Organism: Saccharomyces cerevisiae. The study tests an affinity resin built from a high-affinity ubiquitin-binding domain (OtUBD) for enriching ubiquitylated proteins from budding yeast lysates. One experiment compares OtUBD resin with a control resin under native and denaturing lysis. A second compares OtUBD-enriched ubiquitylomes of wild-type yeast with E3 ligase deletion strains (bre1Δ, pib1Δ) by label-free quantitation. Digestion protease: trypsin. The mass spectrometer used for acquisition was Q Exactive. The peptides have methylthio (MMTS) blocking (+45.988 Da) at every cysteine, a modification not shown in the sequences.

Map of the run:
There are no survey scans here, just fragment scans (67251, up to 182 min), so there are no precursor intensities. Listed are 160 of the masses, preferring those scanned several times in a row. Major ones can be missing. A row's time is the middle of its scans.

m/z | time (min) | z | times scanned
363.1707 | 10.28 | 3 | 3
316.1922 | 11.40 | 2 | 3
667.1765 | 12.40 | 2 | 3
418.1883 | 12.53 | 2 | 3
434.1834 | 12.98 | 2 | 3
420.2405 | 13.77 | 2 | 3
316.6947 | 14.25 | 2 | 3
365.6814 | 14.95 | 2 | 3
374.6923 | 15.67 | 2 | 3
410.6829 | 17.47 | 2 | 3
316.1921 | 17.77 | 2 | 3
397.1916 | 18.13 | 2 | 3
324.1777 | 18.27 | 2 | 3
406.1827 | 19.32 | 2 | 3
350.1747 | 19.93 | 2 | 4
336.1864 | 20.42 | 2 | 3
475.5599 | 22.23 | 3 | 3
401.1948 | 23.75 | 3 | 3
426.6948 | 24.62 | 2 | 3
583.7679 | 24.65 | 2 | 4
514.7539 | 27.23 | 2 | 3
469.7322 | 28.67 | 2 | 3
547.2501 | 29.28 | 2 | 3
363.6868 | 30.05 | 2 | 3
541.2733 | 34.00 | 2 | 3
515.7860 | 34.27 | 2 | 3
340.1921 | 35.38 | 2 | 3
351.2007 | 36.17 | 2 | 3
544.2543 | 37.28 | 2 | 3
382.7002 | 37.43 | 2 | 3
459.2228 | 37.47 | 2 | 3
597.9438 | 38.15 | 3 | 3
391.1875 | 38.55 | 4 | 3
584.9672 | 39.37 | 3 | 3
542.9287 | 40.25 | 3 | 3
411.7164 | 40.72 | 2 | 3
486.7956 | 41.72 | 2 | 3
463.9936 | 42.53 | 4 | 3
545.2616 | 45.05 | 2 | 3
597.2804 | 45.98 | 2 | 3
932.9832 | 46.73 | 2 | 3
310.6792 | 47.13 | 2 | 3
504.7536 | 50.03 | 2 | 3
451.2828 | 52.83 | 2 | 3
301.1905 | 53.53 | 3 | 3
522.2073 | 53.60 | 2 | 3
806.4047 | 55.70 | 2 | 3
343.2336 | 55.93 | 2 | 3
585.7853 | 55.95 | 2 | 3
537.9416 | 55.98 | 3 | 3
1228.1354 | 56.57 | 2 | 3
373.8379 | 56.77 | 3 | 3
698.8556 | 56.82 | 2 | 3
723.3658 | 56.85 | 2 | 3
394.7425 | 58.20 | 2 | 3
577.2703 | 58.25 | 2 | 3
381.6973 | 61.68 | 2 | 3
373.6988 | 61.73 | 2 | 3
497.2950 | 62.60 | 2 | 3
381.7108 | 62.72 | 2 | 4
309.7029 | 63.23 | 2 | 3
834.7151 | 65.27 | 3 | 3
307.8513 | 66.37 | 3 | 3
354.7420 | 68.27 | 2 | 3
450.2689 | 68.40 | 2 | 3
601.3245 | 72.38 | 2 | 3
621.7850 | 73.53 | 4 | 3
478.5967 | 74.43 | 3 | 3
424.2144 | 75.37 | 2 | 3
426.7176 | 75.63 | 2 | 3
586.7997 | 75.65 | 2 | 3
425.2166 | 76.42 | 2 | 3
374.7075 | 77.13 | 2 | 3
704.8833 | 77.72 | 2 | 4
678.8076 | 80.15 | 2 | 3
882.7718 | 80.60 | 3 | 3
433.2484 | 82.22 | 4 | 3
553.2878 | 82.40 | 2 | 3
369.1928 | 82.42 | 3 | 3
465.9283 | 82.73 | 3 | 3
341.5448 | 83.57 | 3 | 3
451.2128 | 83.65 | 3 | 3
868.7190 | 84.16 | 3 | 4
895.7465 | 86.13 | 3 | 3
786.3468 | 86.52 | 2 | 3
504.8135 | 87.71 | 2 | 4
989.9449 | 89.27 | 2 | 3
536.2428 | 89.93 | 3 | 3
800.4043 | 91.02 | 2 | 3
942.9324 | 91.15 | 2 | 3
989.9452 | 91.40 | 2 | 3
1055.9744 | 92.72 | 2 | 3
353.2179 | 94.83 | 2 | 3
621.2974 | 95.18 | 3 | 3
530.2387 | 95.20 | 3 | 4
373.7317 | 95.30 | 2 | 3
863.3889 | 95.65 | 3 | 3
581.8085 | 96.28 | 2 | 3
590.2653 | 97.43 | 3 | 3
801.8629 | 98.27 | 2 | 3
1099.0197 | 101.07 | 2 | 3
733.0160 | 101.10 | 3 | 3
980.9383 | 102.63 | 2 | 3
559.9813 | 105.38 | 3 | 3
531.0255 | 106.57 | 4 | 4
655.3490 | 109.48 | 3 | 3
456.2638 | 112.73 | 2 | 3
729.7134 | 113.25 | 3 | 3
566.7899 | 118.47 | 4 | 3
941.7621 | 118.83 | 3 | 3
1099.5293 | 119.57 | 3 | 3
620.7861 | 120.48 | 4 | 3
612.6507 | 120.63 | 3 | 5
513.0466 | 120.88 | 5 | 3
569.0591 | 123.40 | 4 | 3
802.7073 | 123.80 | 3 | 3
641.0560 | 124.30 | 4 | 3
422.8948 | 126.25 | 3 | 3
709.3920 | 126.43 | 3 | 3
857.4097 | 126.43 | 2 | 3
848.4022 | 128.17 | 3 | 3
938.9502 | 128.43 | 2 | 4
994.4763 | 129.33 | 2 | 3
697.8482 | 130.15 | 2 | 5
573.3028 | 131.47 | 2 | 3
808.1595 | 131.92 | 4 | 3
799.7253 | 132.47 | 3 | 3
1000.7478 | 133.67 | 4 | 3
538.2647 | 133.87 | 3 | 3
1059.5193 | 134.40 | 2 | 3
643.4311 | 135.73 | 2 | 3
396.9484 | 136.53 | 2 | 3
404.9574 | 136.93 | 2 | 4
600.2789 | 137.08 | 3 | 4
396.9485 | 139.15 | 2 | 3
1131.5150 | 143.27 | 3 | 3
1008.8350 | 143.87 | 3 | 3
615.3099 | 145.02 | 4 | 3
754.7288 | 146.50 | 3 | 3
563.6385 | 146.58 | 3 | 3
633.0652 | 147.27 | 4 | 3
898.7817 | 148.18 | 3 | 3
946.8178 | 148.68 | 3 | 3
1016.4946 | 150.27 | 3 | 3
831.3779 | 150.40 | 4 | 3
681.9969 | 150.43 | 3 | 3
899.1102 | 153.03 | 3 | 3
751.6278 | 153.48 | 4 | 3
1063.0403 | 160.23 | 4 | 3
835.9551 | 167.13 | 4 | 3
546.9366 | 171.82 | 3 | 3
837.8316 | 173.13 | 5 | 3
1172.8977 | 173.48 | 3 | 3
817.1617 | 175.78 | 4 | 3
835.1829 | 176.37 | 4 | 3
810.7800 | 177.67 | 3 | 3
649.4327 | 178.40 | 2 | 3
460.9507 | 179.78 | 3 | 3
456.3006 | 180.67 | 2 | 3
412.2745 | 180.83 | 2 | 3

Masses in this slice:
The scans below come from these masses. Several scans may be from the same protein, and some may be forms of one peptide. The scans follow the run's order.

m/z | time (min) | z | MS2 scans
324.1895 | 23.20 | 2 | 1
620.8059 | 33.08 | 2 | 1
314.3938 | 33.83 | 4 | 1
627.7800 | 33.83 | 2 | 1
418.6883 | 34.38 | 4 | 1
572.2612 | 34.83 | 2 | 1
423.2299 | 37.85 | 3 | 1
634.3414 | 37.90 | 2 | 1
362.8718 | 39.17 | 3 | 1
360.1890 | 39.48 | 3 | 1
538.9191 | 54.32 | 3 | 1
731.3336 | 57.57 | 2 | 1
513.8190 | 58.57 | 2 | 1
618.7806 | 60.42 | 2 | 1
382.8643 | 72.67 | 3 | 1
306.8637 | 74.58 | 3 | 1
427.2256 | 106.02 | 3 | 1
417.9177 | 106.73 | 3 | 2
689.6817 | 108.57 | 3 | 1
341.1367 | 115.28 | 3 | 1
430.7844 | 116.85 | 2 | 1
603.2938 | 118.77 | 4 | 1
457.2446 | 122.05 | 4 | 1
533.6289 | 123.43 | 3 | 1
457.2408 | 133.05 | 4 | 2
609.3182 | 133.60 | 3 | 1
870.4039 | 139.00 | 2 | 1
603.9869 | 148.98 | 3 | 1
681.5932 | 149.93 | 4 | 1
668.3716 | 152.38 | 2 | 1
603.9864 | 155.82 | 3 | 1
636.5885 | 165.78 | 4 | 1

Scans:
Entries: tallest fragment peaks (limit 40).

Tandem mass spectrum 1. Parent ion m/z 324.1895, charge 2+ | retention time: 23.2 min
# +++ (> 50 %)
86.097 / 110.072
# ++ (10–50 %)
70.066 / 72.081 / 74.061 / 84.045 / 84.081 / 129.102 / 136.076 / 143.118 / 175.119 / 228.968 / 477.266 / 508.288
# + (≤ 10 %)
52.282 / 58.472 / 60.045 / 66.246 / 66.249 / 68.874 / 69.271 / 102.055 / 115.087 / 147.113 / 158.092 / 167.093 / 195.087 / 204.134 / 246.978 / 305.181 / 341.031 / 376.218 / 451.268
Peak assignments: 86.097 is L/I immonium; 143.118 is a2; 84.081 is K-NH3 immonium; 129.102 is y1-H2O; 477.266 is y5; 74.061 is T immonium; 305.181 is y3; 376.218 is y4; 147.113 is y1; 204.134 is y2
First choice: GLTATGK (0.99)
Source protein: Large ribosomal subunit protein eL15A (RPL15A, P05748) (or a close relative)

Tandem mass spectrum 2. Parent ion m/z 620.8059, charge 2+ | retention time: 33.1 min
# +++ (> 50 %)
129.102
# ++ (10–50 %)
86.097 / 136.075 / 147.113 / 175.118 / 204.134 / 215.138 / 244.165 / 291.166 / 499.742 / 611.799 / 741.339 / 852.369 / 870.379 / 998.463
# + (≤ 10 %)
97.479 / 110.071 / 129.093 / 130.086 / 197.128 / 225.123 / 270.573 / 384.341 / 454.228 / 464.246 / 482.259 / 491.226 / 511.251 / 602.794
Peak assignments: 129.102 is y1-H2O; 870.379 is y8; 611.799 is parent-H2O++; 741.339 is y7; 215.138 is a2; 204.134 is y2; 291.166 is y3; 147.113 is y1; 499.742 is y9++; 852.369 is y8-H2O; 86.097 is L/I immonium; 136.075 is Y immonium; 511.251 is y5; 130.086 is y1-NH3; 482.259 is b4-H2O; 491.226 is y9-NH3++; 454.228 is y4; 225.123 is b2-H2O
First choice: ELKEETGYSGK (0.99)
Source protein: ADP-ribose pyrophosphatase (YSA1, Q01976)

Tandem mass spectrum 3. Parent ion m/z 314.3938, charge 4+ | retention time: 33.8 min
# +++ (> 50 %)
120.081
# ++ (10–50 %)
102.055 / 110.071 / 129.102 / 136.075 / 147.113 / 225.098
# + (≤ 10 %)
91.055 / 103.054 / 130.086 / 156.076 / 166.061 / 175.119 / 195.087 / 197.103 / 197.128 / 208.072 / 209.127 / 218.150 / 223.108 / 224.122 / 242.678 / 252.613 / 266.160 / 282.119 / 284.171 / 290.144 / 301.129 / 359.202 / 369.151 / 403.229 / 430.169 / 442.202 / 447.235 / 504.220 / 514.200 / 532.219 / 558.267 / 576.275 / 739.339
Peak assignments: 120.081 is F immonium; 136.075 is Y immonium; 110.071 is H immonium; 102.055 is E immonium; 147.113 is y1; 225.098 is int SH; 129.102 is y1-H2O; 301.129 is int YH; 369.151 is int SHGS; 284.171 is y2; 447.235 is y3; 130.086 is y1-NH3; 558.267 is y4-H2O; 576.275 is y4; 266.160 is y2-H2O; 282.119 is int SHG; 197.103 is int SH-CO; 195.087 is int HG; 430.169 is int EYH; 224.122 is y3++; 739.339 is y5; 442.202 is y7++
First choice: FSHGSYEYHK (0.99)
Source protein: Pyruvate kinase 1 (CDC19, P00549)

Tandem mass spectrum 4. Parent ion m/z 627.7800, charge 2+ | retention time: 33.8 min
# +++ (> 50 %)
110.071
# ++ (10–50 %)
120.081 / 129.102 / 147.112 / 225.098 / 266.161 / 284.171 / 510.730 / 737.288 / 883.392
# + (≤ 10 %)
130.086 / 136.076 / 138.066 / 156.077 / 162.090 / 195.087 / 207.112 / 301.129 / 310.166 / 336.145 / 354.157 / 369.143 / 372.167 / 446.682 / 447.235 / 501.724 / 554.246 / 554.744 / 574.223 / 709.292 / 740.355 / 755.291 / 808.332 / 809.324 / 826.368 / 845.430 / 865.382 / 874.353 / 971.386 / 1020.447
The same neutral mass as scan 3, in a different charge state and at about the same time. Recurring here: scan 3's y1, y2 and y3.
Peak assignments: 110.071 is H immonium; 883.392 is y7; 510.730 is y8++; 284.171 is y2; 129.102 is y1-H2O; 147.112 is y1; 225.098 is int SH; 266.161 is y2-H2O; 120.081 is F immonium; 808.332 is b7; 130.086 is y1-NH3; 195.087 is int HG; 971.386 is b8; 865.382 is y7-H2O; 354.157 is b3-H2O; 207.112 is a2; 447.235 is y3; 826.368 is y6; 372.167 is b3; 501.724 is y8-H2O++; 301.129 is int YH; 1020.447 is y8; 136.076 is Y immonium; 554.246 is y9++
First choice: FSHGSYEYHK (0.99)
Source protein: Pyruvate kinase 1 (CDC19, P00549)

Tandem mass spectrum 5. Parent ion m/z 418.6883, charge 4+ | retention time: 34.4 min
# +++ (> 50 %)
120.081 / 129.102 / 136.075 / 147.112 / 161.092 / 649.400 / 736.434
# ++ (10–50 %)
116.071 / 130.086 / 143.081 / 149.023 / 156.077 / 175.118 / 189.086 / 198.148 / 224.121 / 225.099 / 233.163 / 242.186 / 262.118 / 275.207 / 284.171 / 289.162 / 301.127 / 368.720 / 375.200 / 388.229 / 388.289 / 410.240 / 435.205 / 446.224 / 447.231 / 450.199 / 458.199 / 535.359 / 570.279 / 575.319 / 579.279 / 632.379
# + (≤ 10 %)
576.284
Peak assignments: 129.102 is y1-H2O; 136.075 is Y immonium; 120.081 is F immonium; 147.112 is y1; 130.086 is y1-NH3; 447.231 is y3; 284.171 is y2; 224.121 is y3++; 458.199 is b8-H2O++; 576.284 is y4
First choice: RM[Oxidation]NFSHGSYEYHK (0.50)
Source protein: Pyruvate kinase 1 (CDC19, P00549), if the peptide is right

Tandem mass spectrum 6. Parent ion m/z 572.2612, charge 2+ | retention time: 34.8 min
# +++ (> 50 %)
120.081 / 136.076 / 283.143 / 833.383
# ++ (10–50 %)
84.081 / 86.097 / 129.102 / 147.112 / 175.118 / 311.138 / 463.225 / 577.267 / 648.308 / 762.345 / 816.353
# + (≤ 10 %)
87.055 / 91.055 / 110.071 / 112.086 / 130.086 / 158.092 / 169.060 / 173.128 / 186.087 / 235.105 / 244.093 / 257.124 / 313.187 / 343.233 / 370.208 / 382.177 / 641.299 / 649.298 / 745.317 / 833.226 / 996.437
Peak assignments: 833.383 is y8; 136.076 is Y immonium; 283.143 is a2; 120.081 is F immonium; 762.345 is y7; 311.138 is b2; 648.308 is y6; 577.267 is y5; 175.118 is y1; 463.225 is y4; 816.353 is y8-NH3; 158.092 is y1-NH3; 186.087 is int AN; 745.317 is y7-NH3; 382.177 is b3; 996.437 is y9; 87.055 is N immonium; 235.105 is int YA; 257.124 is int ANA; 112.086 is R-NH3 immonium
First choice: FYANANSNSR (0.99)
Source protein: Chitin synthase 2 (CHS2, P14180)

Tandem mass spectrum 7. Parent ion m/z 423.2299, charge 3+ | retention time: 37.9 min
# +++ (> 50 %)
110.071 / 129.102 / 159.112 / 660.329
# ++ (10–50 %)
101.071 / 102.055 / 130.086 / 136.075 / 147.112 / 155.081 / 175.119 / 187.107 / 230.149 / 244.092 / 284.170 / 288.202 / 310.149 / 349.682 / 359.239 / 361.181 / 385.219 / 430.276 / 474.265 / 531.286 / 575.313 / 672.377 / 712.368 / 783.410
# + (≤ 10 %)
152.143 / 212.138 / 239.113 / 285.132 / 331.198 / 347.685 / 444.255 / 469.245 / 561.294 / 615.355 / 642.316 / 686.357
Peak assignments: 110.071 is H immonium; 175.119 is y1; 310.149 is int AHT; 575.313 is y5; 474.265 is y4; 783.410 is y7; 361.181 is y3; 102.055 is E immonium; 712.368 is y6; 347.685 is y6-H2O++
First choice: KNEIAHTIGER (0.99)
Source protein: Serine/threonine-protein kinase SCH9 (SCH9, P11792)

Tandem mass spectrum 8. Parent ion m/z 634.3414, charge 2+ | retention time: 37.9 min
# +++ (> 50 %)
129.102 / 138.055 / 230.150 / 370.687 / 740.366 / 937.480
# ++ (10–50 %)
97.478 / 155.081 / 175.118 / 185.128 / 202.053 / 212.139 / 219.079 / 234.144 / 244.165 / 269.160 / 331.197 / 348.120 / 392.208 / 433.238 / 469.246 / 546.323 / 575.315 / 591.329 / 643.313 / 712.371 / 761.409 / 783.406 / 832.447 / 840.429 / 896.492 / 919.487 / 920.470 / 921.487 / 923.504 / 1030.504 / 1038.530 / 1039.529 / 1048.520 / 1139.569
Same neutral mass as scan 7, in a different charge state and at about the same time. The peaks in common include that scan's y1, y5, y6 and y7.
Peak assignments: 783.406 is y7; 712.371 is y6; 175.118 is y1; 896.492 is y8; 392.208 is y7++; 1139.569 is y10; 575.315 is y5
First choice: KNEIAHTIGER (0.90)
Source protein: Serine/threonine-protein kinase SCH9 (SCH9, P11792)

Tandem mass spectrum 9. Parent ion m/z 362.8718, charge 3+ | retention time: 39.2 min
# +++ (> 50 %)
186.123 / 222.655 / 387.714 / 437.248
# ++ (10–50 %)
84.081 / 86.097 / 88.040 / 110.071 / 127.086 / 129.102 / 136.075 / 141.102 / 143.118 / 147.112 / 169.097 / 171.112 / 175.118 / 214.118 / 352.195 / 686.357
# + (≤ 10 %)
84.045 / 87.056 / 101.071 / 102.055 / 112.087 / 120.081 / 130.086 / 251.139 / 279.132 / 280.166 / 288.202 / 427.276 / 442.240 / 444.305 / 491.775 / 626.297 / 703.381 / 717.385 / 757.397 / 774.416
Peak assignments: 186.123 is a2; 437.248 is y8++; 387.714 is y7++; 222.655 is y3++; 175.118 is y1; 352.195 is y6++; 214.118 is b2; 86.097 is L/I immonium; 143.118 is int VA-CO; 686.357 is y6-NH3; 88.040 is D immonium; 171.112 is int VA; 87.056 is a1; 112.087 is R-NH3 immonium; 757.397 is y7-NH3; 444.305 is y3; 280.166 is y4++; 703.381 is y6; 427.276 is y3-NH3; 774.416 is y7
First choice: NVVAGSDLRR (0.99)
Source protein: Pyruvate kinase 1 (CDC19, P00549)

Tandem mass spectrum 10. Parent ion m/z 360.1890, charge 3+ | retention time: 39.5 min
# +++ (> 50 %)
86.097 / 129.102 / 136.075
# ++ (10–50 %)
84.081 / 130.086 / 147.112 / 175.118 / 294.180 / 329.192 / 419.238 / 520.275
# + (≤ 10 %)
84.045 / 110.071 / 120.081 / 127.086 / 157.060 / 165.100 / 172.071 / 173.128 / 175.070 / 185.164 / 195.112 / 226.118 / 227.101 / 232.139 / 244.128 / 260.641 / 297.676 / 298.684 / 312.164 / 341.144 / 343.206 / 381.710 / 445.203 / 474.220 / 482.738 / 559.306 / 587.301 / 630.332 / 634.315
Peak assignments: 86.097 is L/I immonium; 136.075 is Y immonium; 84.081 is K-NH3 immonium; 329.192 is y3; 175.118 is y1; 587.301 is b5; 165.100 is y3++; 232.139 is y2; 474.220 is b4; 559.306 is a5; 312.164 is y3-NH3; 84.045 is E-H2O immonium
First choice: KSEELYPGR (0.90)
Source protein: Pyruvate kinase 1 (CDC19, P00549)

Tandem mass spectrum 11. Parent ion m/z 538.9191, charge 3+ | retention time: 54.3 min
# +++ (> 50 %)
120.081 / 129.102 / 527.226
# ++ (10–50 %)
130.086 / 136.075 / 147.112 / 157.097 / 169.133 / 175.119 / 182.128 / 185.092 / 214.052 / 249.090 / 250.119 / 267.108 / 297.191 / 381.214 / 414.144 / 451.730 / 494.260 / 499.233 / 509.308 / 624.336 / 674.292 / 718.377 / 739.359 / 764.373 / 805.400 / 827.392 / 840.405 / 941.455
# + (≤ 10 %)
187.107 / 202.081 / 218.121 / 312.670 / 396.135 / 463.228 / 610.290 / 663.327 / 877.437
Peak assignments: 120.081 is F immonium; 527.226 is b4; 129.102 is y1-H2O; 147.112 is y1; 840.405 is y7; 414.144 is b3; 130.086 is y1-NH3; 739.359 is y6; 136.075 is Y immonium; 941.455 is y8; 267.108 is b2; 499.233 is a4; 674.292 is b5; 381.214 is y3; 509.308 is y4; 624.336 is y5; 312.670 is y5++; 396.135 is b3-H2O; 463.228 is b4-CH4SO
First choice: HEM[Oxidation]IFTTDDKYAK (0.99)
Source protein: Pyruvate kinase 1 (CDC19, P00549)

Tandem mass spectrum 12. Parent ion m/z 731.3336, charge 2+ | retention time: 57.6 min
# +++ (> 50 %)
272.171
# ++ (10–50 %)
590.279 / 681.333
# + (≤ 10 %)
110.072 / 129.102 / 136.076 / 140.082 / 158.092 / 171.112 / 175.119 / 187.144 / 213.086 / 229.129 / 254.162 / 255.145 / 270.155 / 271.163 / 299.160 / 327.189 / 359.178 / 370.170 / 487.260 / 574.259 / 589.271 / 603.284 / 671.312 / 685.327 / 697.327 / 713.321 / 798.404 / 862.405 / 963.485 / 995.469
Peak assignments: 175.119 is y1; 995.469 is y9; 158.092 is y1-NH3; 359.178 is y6-NH3++; 110.072 is H immonium
First choice: AQHESSSPVLCTR picked at isotope +1 (0.50)
Source protein: mRNA export factor GLE2 (GLE2, P40066), if the peptide is right

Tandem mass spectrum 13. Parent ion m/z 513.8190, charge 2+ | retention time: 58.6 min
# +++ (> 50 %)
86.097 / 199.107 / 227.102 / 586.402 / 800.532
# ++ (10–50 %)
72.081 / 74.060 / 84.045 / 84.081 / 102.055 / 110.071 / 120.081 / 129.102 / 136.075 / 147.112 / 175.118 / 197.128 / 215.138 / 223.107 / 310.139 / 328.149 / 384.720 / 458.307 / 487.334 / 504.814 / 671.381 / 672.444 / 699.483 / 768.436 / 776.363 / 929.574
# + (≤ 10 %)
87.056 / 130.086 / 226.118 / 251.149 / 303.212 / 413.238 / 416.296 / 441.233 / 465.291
Peak assignments: 800.532 is y7; 86.097 is L/I immonium; 227.102 is b2; 199.107 is a2; 586.402 is y5; 487.334 is y4; 328.149 is b3; 929.574 is y8; 699.483 is y6; 84.081 is K-NH3 immonium; 129.102 is y1-H2O; 72.081 is V immonium; 147.112 is y1; 84.045 is E-H2O immonium; 504.814 is parent-H2O++; 215.138 is int TL; 197.128 is int TL-H2O; 102.055 is E immonium; 310.139 is b3-H2O; 74.060 is T immonium; 441.233 is b4; 130.086 is y1-NH3; 416.296 is y3; 303.212 is y2; 413.238 is a4; 465.291 is y8++
First choice: PETLVALRK (0.99)
Source protein: Pyruvate kinase 1 (CDC19, P00549)

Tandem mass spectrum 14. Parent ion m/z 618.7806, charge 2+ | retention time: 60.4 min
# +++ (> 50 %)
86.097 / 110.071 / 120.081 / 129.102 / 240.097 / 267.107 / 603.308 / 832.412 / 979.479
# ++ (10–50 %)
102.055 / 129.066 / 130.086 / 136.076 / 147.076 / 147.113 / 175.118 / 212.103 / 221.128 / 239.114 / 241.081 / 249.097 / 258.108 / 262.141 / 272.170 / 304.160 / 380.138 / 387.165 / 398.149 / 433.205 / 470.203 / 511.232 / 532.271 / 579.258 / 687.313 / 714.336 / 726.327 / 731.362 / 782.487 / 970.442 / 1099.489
Peak assignments: 110.071 is H immonium; 120.081 is F immonium; 129.102 is y1-H2O; 86.097 is L/I immonium; 267.107 is b2; 147.113 is y1; 970.442 is y8; 262.141 is y2; 102.055 is E immonium; 239.114 is a2; 130.086 is y1-NH3; 380.138 is b3-H2O; 249.097 is b2-H2O; 398.149 is b3; 1099.489 is y9; 579.258 is y5; 726.327 is y6; 511.232 is b4
First choice: HEMIFTTDDK (0.99)
Source protein: Pyruvate kinase 1 (CDC19, P00549)

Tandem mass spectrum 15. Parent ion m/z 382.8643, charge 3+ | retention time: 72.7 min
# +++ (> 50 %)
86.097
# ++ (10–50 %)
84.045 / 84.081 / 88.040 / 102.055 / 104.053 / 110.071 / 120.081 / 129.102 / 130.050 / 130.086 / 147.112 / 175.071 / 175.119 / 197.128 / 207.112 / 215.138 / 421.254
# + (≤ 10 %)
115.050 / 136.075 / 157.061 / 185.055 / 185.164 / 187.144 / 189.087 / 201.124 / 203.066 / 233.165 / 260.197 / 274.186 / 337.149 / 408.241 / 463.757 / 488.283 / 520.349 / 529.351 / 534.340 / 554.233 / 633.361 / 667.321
Peak assignments: 86.097 is L/I immonium; 147.112 is y1; 84.081 is K-NH3 immonium; 120.081 is F immonium; 129.102 is y1-H2O; 130.086 is y1-NH3; 88.040 is a1; 110.071 is H immonium; 175.071 is a2; 84.045 is E-H2O immonium; 102.055 is E immonium; 520.349 is y4; 260.197 is y2; 408.241 is y7++; 203.066 is b2; 185.055 is b2-H2O; 187.144 is y3++; 463.757 is y8-H2O++
First choice: DSETGHFLLK (0.99)
Source protein: Regulatory protein SWI6 (SWI6, P09959)

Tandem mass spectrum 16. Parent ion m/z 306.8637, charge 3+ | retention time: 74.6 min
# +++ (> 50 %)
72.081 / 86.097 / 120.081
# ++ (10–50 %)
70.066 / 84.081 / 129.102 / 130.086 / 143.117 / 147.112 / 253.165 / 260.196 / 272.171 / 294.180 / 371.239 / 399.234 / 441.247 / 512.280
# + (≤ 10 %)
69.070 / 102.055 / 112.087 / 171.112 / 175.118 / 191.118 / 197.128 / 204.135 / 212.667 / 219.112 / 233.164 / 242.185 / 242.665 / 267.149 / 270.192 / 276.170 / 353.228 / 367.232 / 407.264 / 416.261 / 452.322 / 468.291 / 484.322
Peak assignments: 86.097 is L/I immonium; 120.081 is F immonium; 147.112 is y1; 129.102 is y1-H2O; 84.081 is K-NH3 immonium; 130.086 is y1-NH3; 371.239 is a3; 399.234 is b3; 260.196 is y2; 253.165 is b2-NH3; 407.264 is y3; 270.192 is b2; 102.055 is E immonium; 191.118 is b3-H2O++; 204.135 is y3++; 242.185 is y2-H2O; 112.087 is R-NH3 immonium
First choice: LREIFLK (0.99)
Source protein: AMP deaminase (AMD1, P15274)

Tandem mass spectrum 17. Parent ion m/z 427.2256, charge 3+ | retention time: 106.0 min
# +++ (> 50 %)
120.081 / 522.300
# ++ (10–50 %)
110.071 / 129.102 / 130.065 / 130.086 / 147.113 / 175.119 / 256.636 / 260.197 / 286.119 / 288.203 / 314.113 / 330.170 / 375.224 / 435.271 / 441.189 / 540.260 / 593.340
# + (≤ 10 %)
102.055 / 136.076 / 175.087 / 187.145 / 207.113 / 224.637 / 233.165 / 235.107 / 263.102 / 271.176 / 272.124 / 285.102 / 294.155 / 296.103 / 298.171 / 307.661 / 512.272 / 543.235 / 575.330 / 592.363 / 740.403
Peak assignments: 120.081 is F immonium; 522.300 is y4; 593.340 is y5; 129.102 is a2; 175.119 is y1; 435.271 is y3; 288.203 is y2; 110.071 is H immonium; 441.189 is b4; 540.260 is b5; 271.176 is y2-NH3; 207.113 is int SF-CO; 575.330 is y5-H2O; 294.155 is b3; 235.107 is int SF; 740.403 is y6; 285.102 is int HM[Oxidation]
First choice: GVHM[Oxidation]VFASFIR (0.99)
Source protein: Pyruvate kinase 1 (CDC19, P00549)

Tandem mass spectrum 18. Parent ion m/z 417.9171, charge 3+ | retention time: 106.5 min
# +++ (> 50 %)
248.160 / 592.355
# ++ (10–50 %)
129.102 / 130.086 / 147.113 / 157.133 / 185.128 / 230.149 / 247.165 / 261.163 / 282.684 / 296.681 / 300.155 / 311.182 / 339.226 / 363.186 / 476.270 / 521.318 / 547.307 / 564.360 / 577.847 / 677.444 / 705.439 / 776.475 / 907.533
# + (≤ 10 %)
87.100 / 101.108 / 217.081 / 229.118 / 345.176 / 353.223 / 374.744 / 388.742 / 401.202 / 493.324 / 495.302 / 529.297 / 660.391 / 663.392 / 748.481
Peak assignments: 592.355 is b6; 248.160 is y2; 547.307 is y5; 129.102 is y1-H2O; 147.113 is y1; 705.439 is b7; 776.475 is b8; 296.681 is b6++; 564.360 is a6; 157.133 is int LA-CO; 185.128 is int LA; 363.186 is y3; 230.149 is y2-H2O; 130.086 is y1-NH3; 476.270 is y4; 521.318 is b5; 577.847 is y11++; 677.444 is a7; 261.163 is b5++; 300.155 is int ALD; 311.182 is b3; 660.391 is y6; 388.742 is b8++; 353.223 is b7++; 493.324 is a5; 229.118 is int LD; 748.481 is a8; 217.081 is int DT; 529.297 is y5-H2O; 401.202 is int ALDT; 345.176 is y3-H2O; 101.108 is K immonium
First choice: PGRPLAIALDTK (0.99)
Source protein: Pyruvate kinase 1 (CDC19, P00549) (or a close relative)

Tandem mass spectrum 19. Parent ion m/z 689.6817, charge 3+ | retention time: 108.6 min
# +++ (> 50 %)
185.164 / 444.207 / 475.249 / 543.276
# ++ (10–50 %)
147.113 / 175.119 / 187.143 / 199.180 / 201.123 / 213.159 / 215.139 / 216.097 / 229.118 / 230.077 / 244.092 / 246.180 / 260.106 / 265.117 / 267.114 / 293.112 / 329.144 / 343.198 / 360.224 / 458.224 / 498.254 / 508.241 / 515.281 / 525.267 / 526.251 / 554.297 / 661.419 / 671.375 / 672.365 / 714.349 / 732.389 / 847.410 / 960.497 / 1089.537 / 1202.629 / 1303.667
Peak assignments: 185.164 is a2; 1089.537 is y9; 213.159 is b2; 1303.667 is y11; 960.497 is y8; 847.410 is y7; 147.113 is y1; 1202.629 is y10; 246.180 is y2; 732.389 is y6; 343.198 is int QTL
First choice: IVEYMQTLELDDENKVK (0.98)
Source protein: Glutamate 5-kinase (PRO1, P32264)

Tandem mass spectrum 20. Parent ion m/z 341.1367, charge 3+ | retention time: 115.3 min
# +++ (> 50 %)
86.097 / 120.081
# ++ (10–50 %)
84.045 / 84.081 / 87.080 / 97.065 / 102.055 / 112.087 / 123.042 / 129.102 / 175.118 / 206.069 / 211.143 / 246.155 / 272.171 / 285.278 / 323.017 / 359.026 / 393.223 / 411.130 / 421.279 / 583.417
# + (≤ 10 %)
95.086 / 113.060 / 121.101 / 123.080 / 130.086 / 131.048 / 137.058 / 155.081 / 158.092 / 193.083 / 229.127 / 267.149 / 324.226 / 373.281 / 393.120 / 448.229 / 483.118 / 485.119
Peak assignments: no assignments
First choice: no reliable match

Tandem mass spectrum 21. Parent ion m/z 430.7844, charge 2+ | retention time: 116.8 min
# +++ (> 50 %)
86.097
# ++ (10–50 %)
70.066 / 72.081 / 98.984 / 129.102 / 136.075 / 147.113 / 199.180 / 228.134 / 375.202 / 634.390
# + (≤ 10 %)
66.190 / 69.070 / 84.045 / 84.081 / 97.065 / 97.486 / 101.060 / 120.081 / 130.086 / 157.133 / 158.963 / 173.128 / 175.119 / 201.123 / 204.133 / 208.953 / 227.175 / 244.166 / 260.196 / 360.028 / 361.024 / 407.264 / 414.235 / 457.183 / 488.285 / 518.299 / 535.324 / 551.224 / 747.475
Peak assignments: 86.097 is L/I immonium; 199.180 is a2; 634.390 is y5; 72.081 is V immonium; 228.134 is int VQ; 129.102 is y1-H2O; 147.113 is y1; 375.202 is int VQF; 407.264 is y3; 120.081 is F immonium; 84.081 is K-NH3 immonium; 227.175 is b2; 130.086 is y1-NH3; 747.475 is y6; 260.196 is y2; 535.324 is y4; 488.285 is int IVQF; 518.299 is y4-NH3; 84.045 is Q-NH3 immonium
First choice: LIVQFLK (0.99)
Source protein: Homoserine O-acetyltransferase (MET2, P08465)

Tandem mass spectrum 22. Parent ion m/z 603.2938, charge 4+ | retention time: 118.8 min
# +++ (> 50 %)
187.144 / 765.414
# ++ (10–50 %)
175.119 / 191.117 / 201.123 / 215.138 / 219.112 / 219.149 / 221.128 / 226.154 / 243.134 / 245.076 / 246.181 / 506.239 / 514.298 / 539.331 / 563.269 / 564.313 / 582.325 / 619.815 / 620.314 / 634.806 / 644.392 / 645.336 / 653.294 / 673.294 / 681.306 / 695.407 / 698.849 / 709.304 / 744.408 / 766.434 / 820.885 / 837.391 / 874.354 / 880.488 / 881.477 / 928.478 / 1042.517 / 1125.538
Peak assignments: 698.849 is y12++; 820.885 is y14++; 191.117 is a2; 506.239 is b5-H2O; 645.336 is y5; 744.408 is y6; 219.112 is b2; 1125.538 is y9; 881.477 is y7; 563.269 is y9++; 620.314 is y10++ 13C; 619.815 is y10++
First choice: FAGFTFVDESAIDEHVNNNRK (0.90)
Source protein: Serine/threonine-protein kinase SCH9 (SCH9, P11792)
Another precursor seems to contribute: APKPSTLANYYENLVK/3 at m/z 603.32, with 246.181 is y2; 582.325 is b6; 695.407 is b7; 765.414 is y6; 880.488 is b9; 928.478 is y7; 1042.517 is y8

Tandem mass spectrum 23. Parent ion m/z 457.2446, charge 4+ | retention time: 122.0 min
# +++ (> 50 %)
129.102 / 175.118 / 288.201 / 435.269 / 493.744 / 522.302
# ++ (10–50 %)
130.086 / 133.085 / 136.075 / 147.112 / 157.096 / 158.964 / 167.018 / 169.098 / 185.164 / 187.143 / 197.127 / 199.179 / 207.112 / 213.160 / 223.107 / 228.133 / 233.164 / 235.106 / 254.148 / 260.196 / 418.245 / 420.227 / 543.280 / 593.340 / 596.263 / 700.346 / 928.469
Peak assignments: 522.302 is y4; 288.201 is y2; 493.744 is b9++; 129.102 is int GV-CO; 435.269 is y3; 175.118 is y1; 235.106 is int SF; 593.340 is y5; 543.280 is b10++; 420.227 is b8++; 207.112 is int SF-CO; 418.245 is y3-NH3; 157.096 is int GV
First choice: FGVKNGVHM[Oxidation]VFASFIR picked at isotope +1 (0.99)
Source protein: Pyruvate kinase 1 (CDC19, P00549)

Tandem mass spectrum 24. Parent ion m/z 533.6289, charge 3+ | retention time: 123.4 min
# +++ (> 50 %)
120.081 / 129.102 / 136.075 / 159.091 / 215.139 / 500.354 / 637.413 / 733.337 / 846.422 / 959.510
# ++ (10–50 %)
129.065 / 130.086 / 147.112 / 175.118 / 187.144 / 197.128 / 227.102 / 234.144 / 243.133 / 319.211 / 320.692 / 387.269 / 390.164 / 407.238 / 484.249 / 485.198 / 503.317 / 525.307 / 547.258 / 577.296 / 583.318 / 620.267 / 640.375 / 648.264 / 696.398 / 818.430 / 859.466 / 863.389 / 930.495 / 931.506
Peak assignments: 733.337 is b5; 129.102 is y1-H2O; 120.081 is F immonium; 215.139 is y4-NH3++; 846.422 is b6; 959.510 is b7; 159.091 is W immonium; 147.112 is y1; 130.086 is y1-NH3; 577.296 is b9++; 640.375 is y6; 547.258 is b4; 234.144 is y2; 931.506 is a7; 503.317 is y5; 320.692 is y6++; 407.238 is int HGLV; 818.430 is a6
First choice: NREFWILHGLVSK (0.90)
Source protein: Glutamate 5-kinase (PRO1, P32264)

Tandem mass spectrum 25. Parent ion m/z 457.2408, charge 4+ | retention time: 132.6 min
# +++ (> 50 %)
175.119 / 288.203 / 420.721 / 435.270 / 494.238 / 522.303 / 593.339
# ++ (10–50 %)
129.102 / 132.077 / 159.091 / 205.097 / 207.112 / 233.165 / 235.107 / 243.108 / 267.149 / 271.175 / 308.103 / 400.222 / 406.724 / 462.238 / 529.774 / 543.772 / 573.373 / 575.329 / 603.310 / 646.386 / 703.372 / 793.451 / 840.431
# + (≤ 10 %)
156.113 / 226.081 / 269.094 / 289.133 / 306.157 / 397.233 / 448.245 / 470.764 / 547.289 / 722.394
Against scan 17, this peptide measures about 546.28 Da heavier. Recurring here: scan 17's y1, y2, y3, y4 and y5. Moved by the same mass: that scan's b3 to 840.431 (b8 here).
Peak assignments: 522.303 is y4; 494.238 is b9++; 288.203 is y2; 435.270 is y3; 175.119 is y1; 420.721 is b8++; 593.339 is y5; 543.772 is b10++; 207.112 is int SF-CO; 703.372 is b7; 271.175 is y2-NH3; 575.329 is y5-H2O; 205.097 is b2; 840.431 is b8; 235.107 is int SF; 603.310 is y10-NH3++; 547.289 is b5; 722.394 is y6-H2O
First choice: FGVKN[Deamidated]GVHM[Oxidation]VFASFIR (0.95)
Source protein: Pyruvate kinase 1 (CDC19, P00549)

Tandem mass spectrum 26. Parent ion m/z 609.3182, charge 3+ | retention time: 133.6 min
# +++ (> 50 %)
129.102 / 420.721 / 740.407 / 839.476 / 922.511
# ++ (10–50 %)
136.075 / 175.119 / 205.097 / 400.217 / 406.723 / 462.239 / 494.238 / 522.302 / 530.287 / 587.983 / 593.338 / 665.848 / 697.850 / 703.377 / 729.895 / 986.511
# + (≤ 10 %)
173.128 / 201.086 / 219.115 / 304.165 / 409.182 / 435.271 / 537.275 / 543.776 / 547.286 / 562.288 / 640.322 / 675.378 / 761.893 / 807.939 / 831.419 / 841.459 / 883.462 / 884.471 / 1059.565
The same neutral mass as scan 25, at another charge. Recurring here: that scan's b7, b8++, b9++, b10++, y1, y3, y4 and y5.
Peak assignments: 740.407 is y6; 839.476 is y7; 922.511 is y8-CH4SO; 420.721 is b8++; 593.338 is y5; 703.377 is b7; 494.238 is b9++; 205.097 is b2; 175.119 is y1; 522.302 is y4; 530.287 is y9-CH4SO++; 665.848 is y12-CH4SO++; 400.217 is int GVKN[Deamidated]; 729.895 is y13-CH4SO++; 986.511 is y8; 587.983 is parent-CH4SO+++; 697.850 is y12++; 675.378 is a7; 547.286 is b5; 761.893 is y13++; 435.271 is y3; 562.288 is y9++; 831.419 is y15-NH3++; 409.182 is int N[Deamidated]GVH; 1059.565 is y9-CH4SO; 304.165 is b3; 543.776 is b10++
First choice: FGVKN[Deamidated]GVHM[Oxidation]VFASFIR (0.99)
Source protein: Pyruvate kinase 1 (CDC19, P00549)

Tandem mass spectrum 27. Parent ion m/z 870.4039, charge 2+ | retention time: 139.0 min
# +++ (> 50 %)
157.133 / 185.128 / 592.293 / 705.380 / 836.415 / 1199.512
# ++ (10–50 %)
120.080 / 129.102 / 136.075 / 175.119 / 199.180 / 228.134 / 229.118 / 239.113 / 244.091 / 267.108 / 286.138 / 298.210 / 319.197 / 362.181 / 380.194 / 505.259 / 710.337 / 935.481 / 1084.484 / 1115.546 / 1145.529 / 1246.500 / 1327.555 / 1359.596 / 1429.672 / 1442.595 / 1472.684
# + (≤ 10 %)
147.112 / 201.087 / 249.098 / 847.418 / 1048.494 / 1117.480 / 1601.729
Peak assignments: 157.133 is a2; 185.128 is b2; 836.415 is y8; 592.293 is y6; 705.380 is y7; 1199.512 is y11; 1442.595 is y14; 1084.484 is y10; 1327.555 is y13; 129.102 is y1-H2O; 505.259 is y5; 229.118 is int LD; 298.210 is b3; 319.197 is y3; 244.091 is int DGA; 286.138 is int LDG; 935.481 is y9; 147.112 is y1
First choice: AILDGADCVMLSGETAK (0.99)
Source protein: Pyruvate kinase 1 (CDC19, P00549)

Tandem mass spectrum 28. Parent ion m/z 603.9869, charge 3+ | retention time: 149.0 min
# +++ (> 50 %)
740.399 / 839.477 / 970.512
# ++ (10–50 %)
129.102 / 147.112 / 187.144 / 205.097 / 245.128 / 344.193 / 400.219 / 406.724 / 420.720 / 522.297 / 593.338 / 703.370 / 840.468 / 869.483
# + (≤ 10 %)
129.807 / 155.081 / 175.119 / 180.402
Against scan 26, the neutral mass is about 15.99 Da lighter. Recurring here: that scan's b2, b7, b8++, y1, y4, y5, y6 and y7. Shifted by that mass: that scan's y8 to 970.512.
Peak assignments: 740.399 is y6; 839.477 is y7; 970.512 is y8; 420.720 is b8++; 593.338 is y5; 703.370 is b7; 205.097 is b2; 400.219 is int GVKN[Deamidated]; 522.297 is y4; 175.119 is y1
First choice: FGVKN[Deamidated]GVHMVFASFIR (0.90)
Source protein: Pyruvate kinase 1 (CDC19, P00549)

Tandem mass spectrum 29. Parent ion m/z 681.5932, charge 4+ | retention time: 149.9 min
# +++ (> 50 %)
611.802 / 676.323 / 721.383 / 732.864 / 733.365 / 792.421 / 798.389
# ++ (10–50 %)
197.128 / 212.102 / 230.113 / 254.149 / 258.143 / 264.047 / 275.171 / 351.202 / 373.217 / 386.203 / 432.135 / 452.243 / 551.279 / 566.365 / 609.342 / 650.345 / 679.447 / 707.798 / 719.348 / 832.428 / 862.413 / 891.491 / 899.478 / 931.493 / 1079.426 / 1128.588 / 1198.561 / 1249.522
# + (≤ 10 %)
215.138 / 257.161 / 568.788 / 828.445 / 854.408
Peak assignments: 676.323 is y11++; 733.365 is y12++ 13C; 732.864 is y12++; 798.389 is y13++; 611.802 is y10++; 899.478 is b9; 373.217 is y3; 609.342 is y5-NH3; 275.171 is b6-NH3++; 679.447 is b7; 452.243 is y7++; 566.365 is b6; 862.413 is y14++; 1128.588 is b11; 257.161 is int AGK; 828.445 is b8
First choice: LAGKPVICATQMLESMTYNPRPTR (0.90)
Source protein: Pyruvate kinase 1 (CDC19, P00549)

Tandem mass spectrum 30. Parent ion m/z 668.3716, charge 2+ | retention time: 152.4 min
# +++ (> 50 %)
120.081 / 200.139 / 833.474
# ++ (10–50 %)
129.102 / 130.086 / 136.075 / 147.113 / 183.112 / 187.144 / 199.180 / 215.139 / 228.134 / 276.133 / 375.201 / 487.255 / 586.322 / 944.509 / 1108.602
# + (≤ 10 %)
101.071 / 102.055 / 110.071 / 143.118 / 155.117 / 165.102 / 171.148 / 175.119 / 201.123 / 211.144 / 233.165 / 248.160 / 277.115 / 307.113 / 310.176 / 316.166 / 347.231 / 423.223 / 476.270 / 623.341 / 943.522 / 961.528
Peak assignments: 200.139 is a2; 120.081 is F immonium; 833.474 is y7; 228.134 is b2; 375.201 is b3; 129.102 is y1-H2O; 487.255 is int PLFE; 944.509 is y8-NH3; 1108.602 is y9; 183.112 is int VT-H2O; 276.133 is int FQ; 147.113 is y1; 586.322 is int PLFEV; 130.086 is y1-NH3; 623.341 is y5; 101.071 is Q immonium; 211.144 is int PL; 102.055 is E immonium; 277.115 is int FE; 476.270 is y4; 248.160 is y2; 347.231 is y3; 943.522 is y8-H2O; 201.123 is int VT; 961.528 is y8
First choice: NLFQPLFEVTK (0.99)
Source protein: AMP deaminase (AMD1, P15274)

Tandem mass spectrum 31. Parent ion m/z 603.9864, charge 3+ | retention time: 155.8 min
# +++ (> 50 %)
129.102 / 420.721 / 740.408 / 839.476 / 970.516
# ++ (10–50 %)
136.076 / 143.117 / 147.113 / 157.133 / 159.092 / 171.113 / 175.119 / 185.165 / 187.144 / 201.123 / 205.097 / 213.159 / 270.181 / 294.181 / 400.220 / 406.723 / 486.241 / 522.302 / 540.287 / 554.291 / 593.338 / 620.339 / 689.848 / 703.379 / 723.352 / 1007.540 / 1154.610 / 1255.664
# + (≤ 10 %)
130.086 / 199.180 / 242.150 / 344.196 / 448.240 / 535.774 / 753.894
Same precursor as scan 28, but 7 min later. Shared peaks include scan 28's b7, b8++, y1, y4, y5, y6, y7 and y8.
Peak assignments: 740.408 is y6; 839.476 is y7; 420.721 is b8++; 970.516 is y8; 703.379 is b7; 593.338 is y5; 175.119 is y1; 522.302 is y4; 400.220 is int GVKN[Deamidated]; 486.241 is b9++; 205.097 is b2; 689.848 is y12++; 554.291 is y9++; 753.894 is y13++; 535.774 is b10++
First choice: FGVKN[Deamidated]GVHMVFASFIR (0.95)
Source protein: Pyruvate kinase 1 (CDC19, P00549)

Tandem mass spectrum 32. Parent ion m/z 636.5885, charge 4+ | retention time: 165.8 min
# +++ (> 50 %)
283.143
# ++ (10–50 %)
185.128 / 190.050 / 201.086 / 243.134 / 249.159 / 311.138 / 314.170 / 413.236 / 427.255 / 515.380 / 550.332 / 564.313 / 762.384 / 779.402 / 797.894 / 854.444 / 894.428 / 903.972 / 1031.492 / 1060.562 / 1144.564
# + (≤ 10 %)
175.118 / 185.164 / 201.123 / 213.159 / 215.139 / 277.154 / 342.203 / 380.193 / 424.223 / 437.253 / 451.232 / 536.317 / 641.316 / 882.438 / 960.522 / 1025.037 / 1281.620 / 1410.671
Peak assignments: 283.143 is a2; 314.170 is int IAE; 1031.492 is y8; 311.138 is b2; 854.444 is y14++; 797.894 is y13++; 1144.564 is y9; 201.086 is int AE; 894.428 is y7; 185.128 is int IA; 903.972 is y15++; 550.332 is y4; 1060.562 is y18++; 427.255 is int IAEL; 762.384 is y12++; 779.402 is y6; 249.159 is int YI-CO; 243.134 is int EL; 413.236 is int AELV; 960.522 is y16++; 1281.620 is y10; 185.164 is int LV-CO; 641.316 is y10++; 1410.671 is y11; 215.139 is int EL-CO; 380.193 is int LEH; 437.253 is y3; 277.154 is int YI; 213.159 is int LV; 175.118 is y1; 424.223 is b3; 1025.037 is y17++; 342.203 is int ELV
First choice: FYIAELVLALEHLHDNDIVYR (0.99)
Source protein: Serine/threonine-protein kinase SCH9 (SCH9, P11792)

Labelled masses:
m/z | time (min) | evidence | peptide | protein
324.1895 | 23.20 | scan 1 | GLTATGK | RPL15A (or a close relative)
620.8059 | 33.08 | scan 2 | ELKEETGYSGK | YSA1
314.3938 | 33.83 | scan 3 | FSHGSYEYHK | CDC19
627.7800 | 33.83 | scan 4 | FSHGSYEYHK | CDC19
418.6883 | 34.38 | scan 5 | RM[Oxidation]NFSHGSYEYHK (only a guess) | CDC19, if the peptide is right
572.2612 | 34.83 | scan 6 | FYANANSNSR | CHS2
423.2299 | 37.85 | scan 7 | KNEIAHTIGER | SCH9
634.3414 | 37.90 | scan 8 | KNEIAHTIGER | SCH9
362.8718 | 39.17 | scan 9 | NVVAGSDLRR | CDC19
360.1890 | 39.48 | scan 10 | KSEELYPGR | CDC19
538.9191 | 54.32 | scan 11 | HEM[Oxidation]IFTTDDKYAK | CDC19
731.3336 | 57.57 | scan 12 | AQHESSSPVLCTR picked at isotope +1 (only a guess) | GLE2, if the peptide is right
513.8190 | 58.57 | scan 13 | PETLVALRK | CDC19
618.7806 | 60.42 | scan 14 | HEMIFTTDDK | CDC19
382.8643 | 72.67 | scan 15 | DSETGHFLLK | SWI6
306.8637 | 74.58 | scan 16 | LREIFLK | AMD1
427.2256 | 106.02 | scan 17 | GVHM[Oxidation]VFASFIR | CDC19
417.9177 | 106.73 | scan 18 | PGRPLAIALDTK | CDC19 (or a close relative)
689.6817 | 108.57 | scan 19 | IVEYMQTLELDDENKVK | PRO1
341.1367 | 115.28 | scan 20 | unknown | -
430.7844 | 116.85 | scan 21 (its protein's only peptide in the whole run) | LIVQFLK | MET2 (rests on one peptide)
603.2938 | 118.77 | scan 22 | FAGFTFVDESAIDEHVNNNRK | SCH9
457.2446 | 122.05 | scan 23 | FGVKNGVHM[Oxidation]VFASFIR picked at isotope +1 | CDC19
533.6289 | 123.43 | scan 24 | NREFWILHGLVSK | PRO1
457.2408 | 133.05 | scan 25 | FGVKN[Deamidated]GVHM[Oxidation]VFASFIR | CDC19
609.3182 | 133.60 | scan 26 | FGVKN[Deamidated]GVHM[Oxidation]VFASFIR | CDC19
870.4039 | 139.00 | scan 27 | AILDGADCVMLSGETAK | CDC19
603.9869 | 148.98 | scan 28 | FGVKN[Deamidated]GVHMVFASFIR | CDC19
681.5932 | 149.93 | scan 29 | LAGKPVICATQMLESMTYNPRPTR | CDC19
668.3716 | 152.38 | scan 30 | NLFQPLFEVTK | AMD1
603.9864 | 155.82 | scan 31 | FGVKN[Deamidated]GVHMVFASFIR | CDC19
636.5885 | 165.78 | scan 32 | FYIAELVLALEHLHDNDIVYR | SCH9

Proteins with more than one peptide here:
- Scans 3, 4, 9, 10, 11, 13, 14, 17, 18, 23, 25, 26, 27, 28, 29 and 31: 11 peptides of Pyruvate kinase 1 (CDC19, P00549). These scans cover residues 11-20, 34-42, 52-61, 69-86, 107-119, 201-216, 289-312 and 321-337 of its 500 residues. 1 of the peptides could also come from a close relative. Scan 5 may belong here too.
- Scans 7, 8, 22 and 32: 3 peptides of Serine/threonine-protein kinase SCH9 (SCH9, P11792). These scans cover residues 451-461, 517-537 and 733-753 of its 824 residues.
- Scans 16 and 30: 2 peptides of AMP deaminase (AMD1, P15274). These scans cover residues 446-452 and 540-550 of its 810 residues.
- Scans 19 and 24: 2 peptides of Glutamate 5-kinase (PRO1, P32264). These scans cover residues 253-269 and 309-321 of its 428 residues.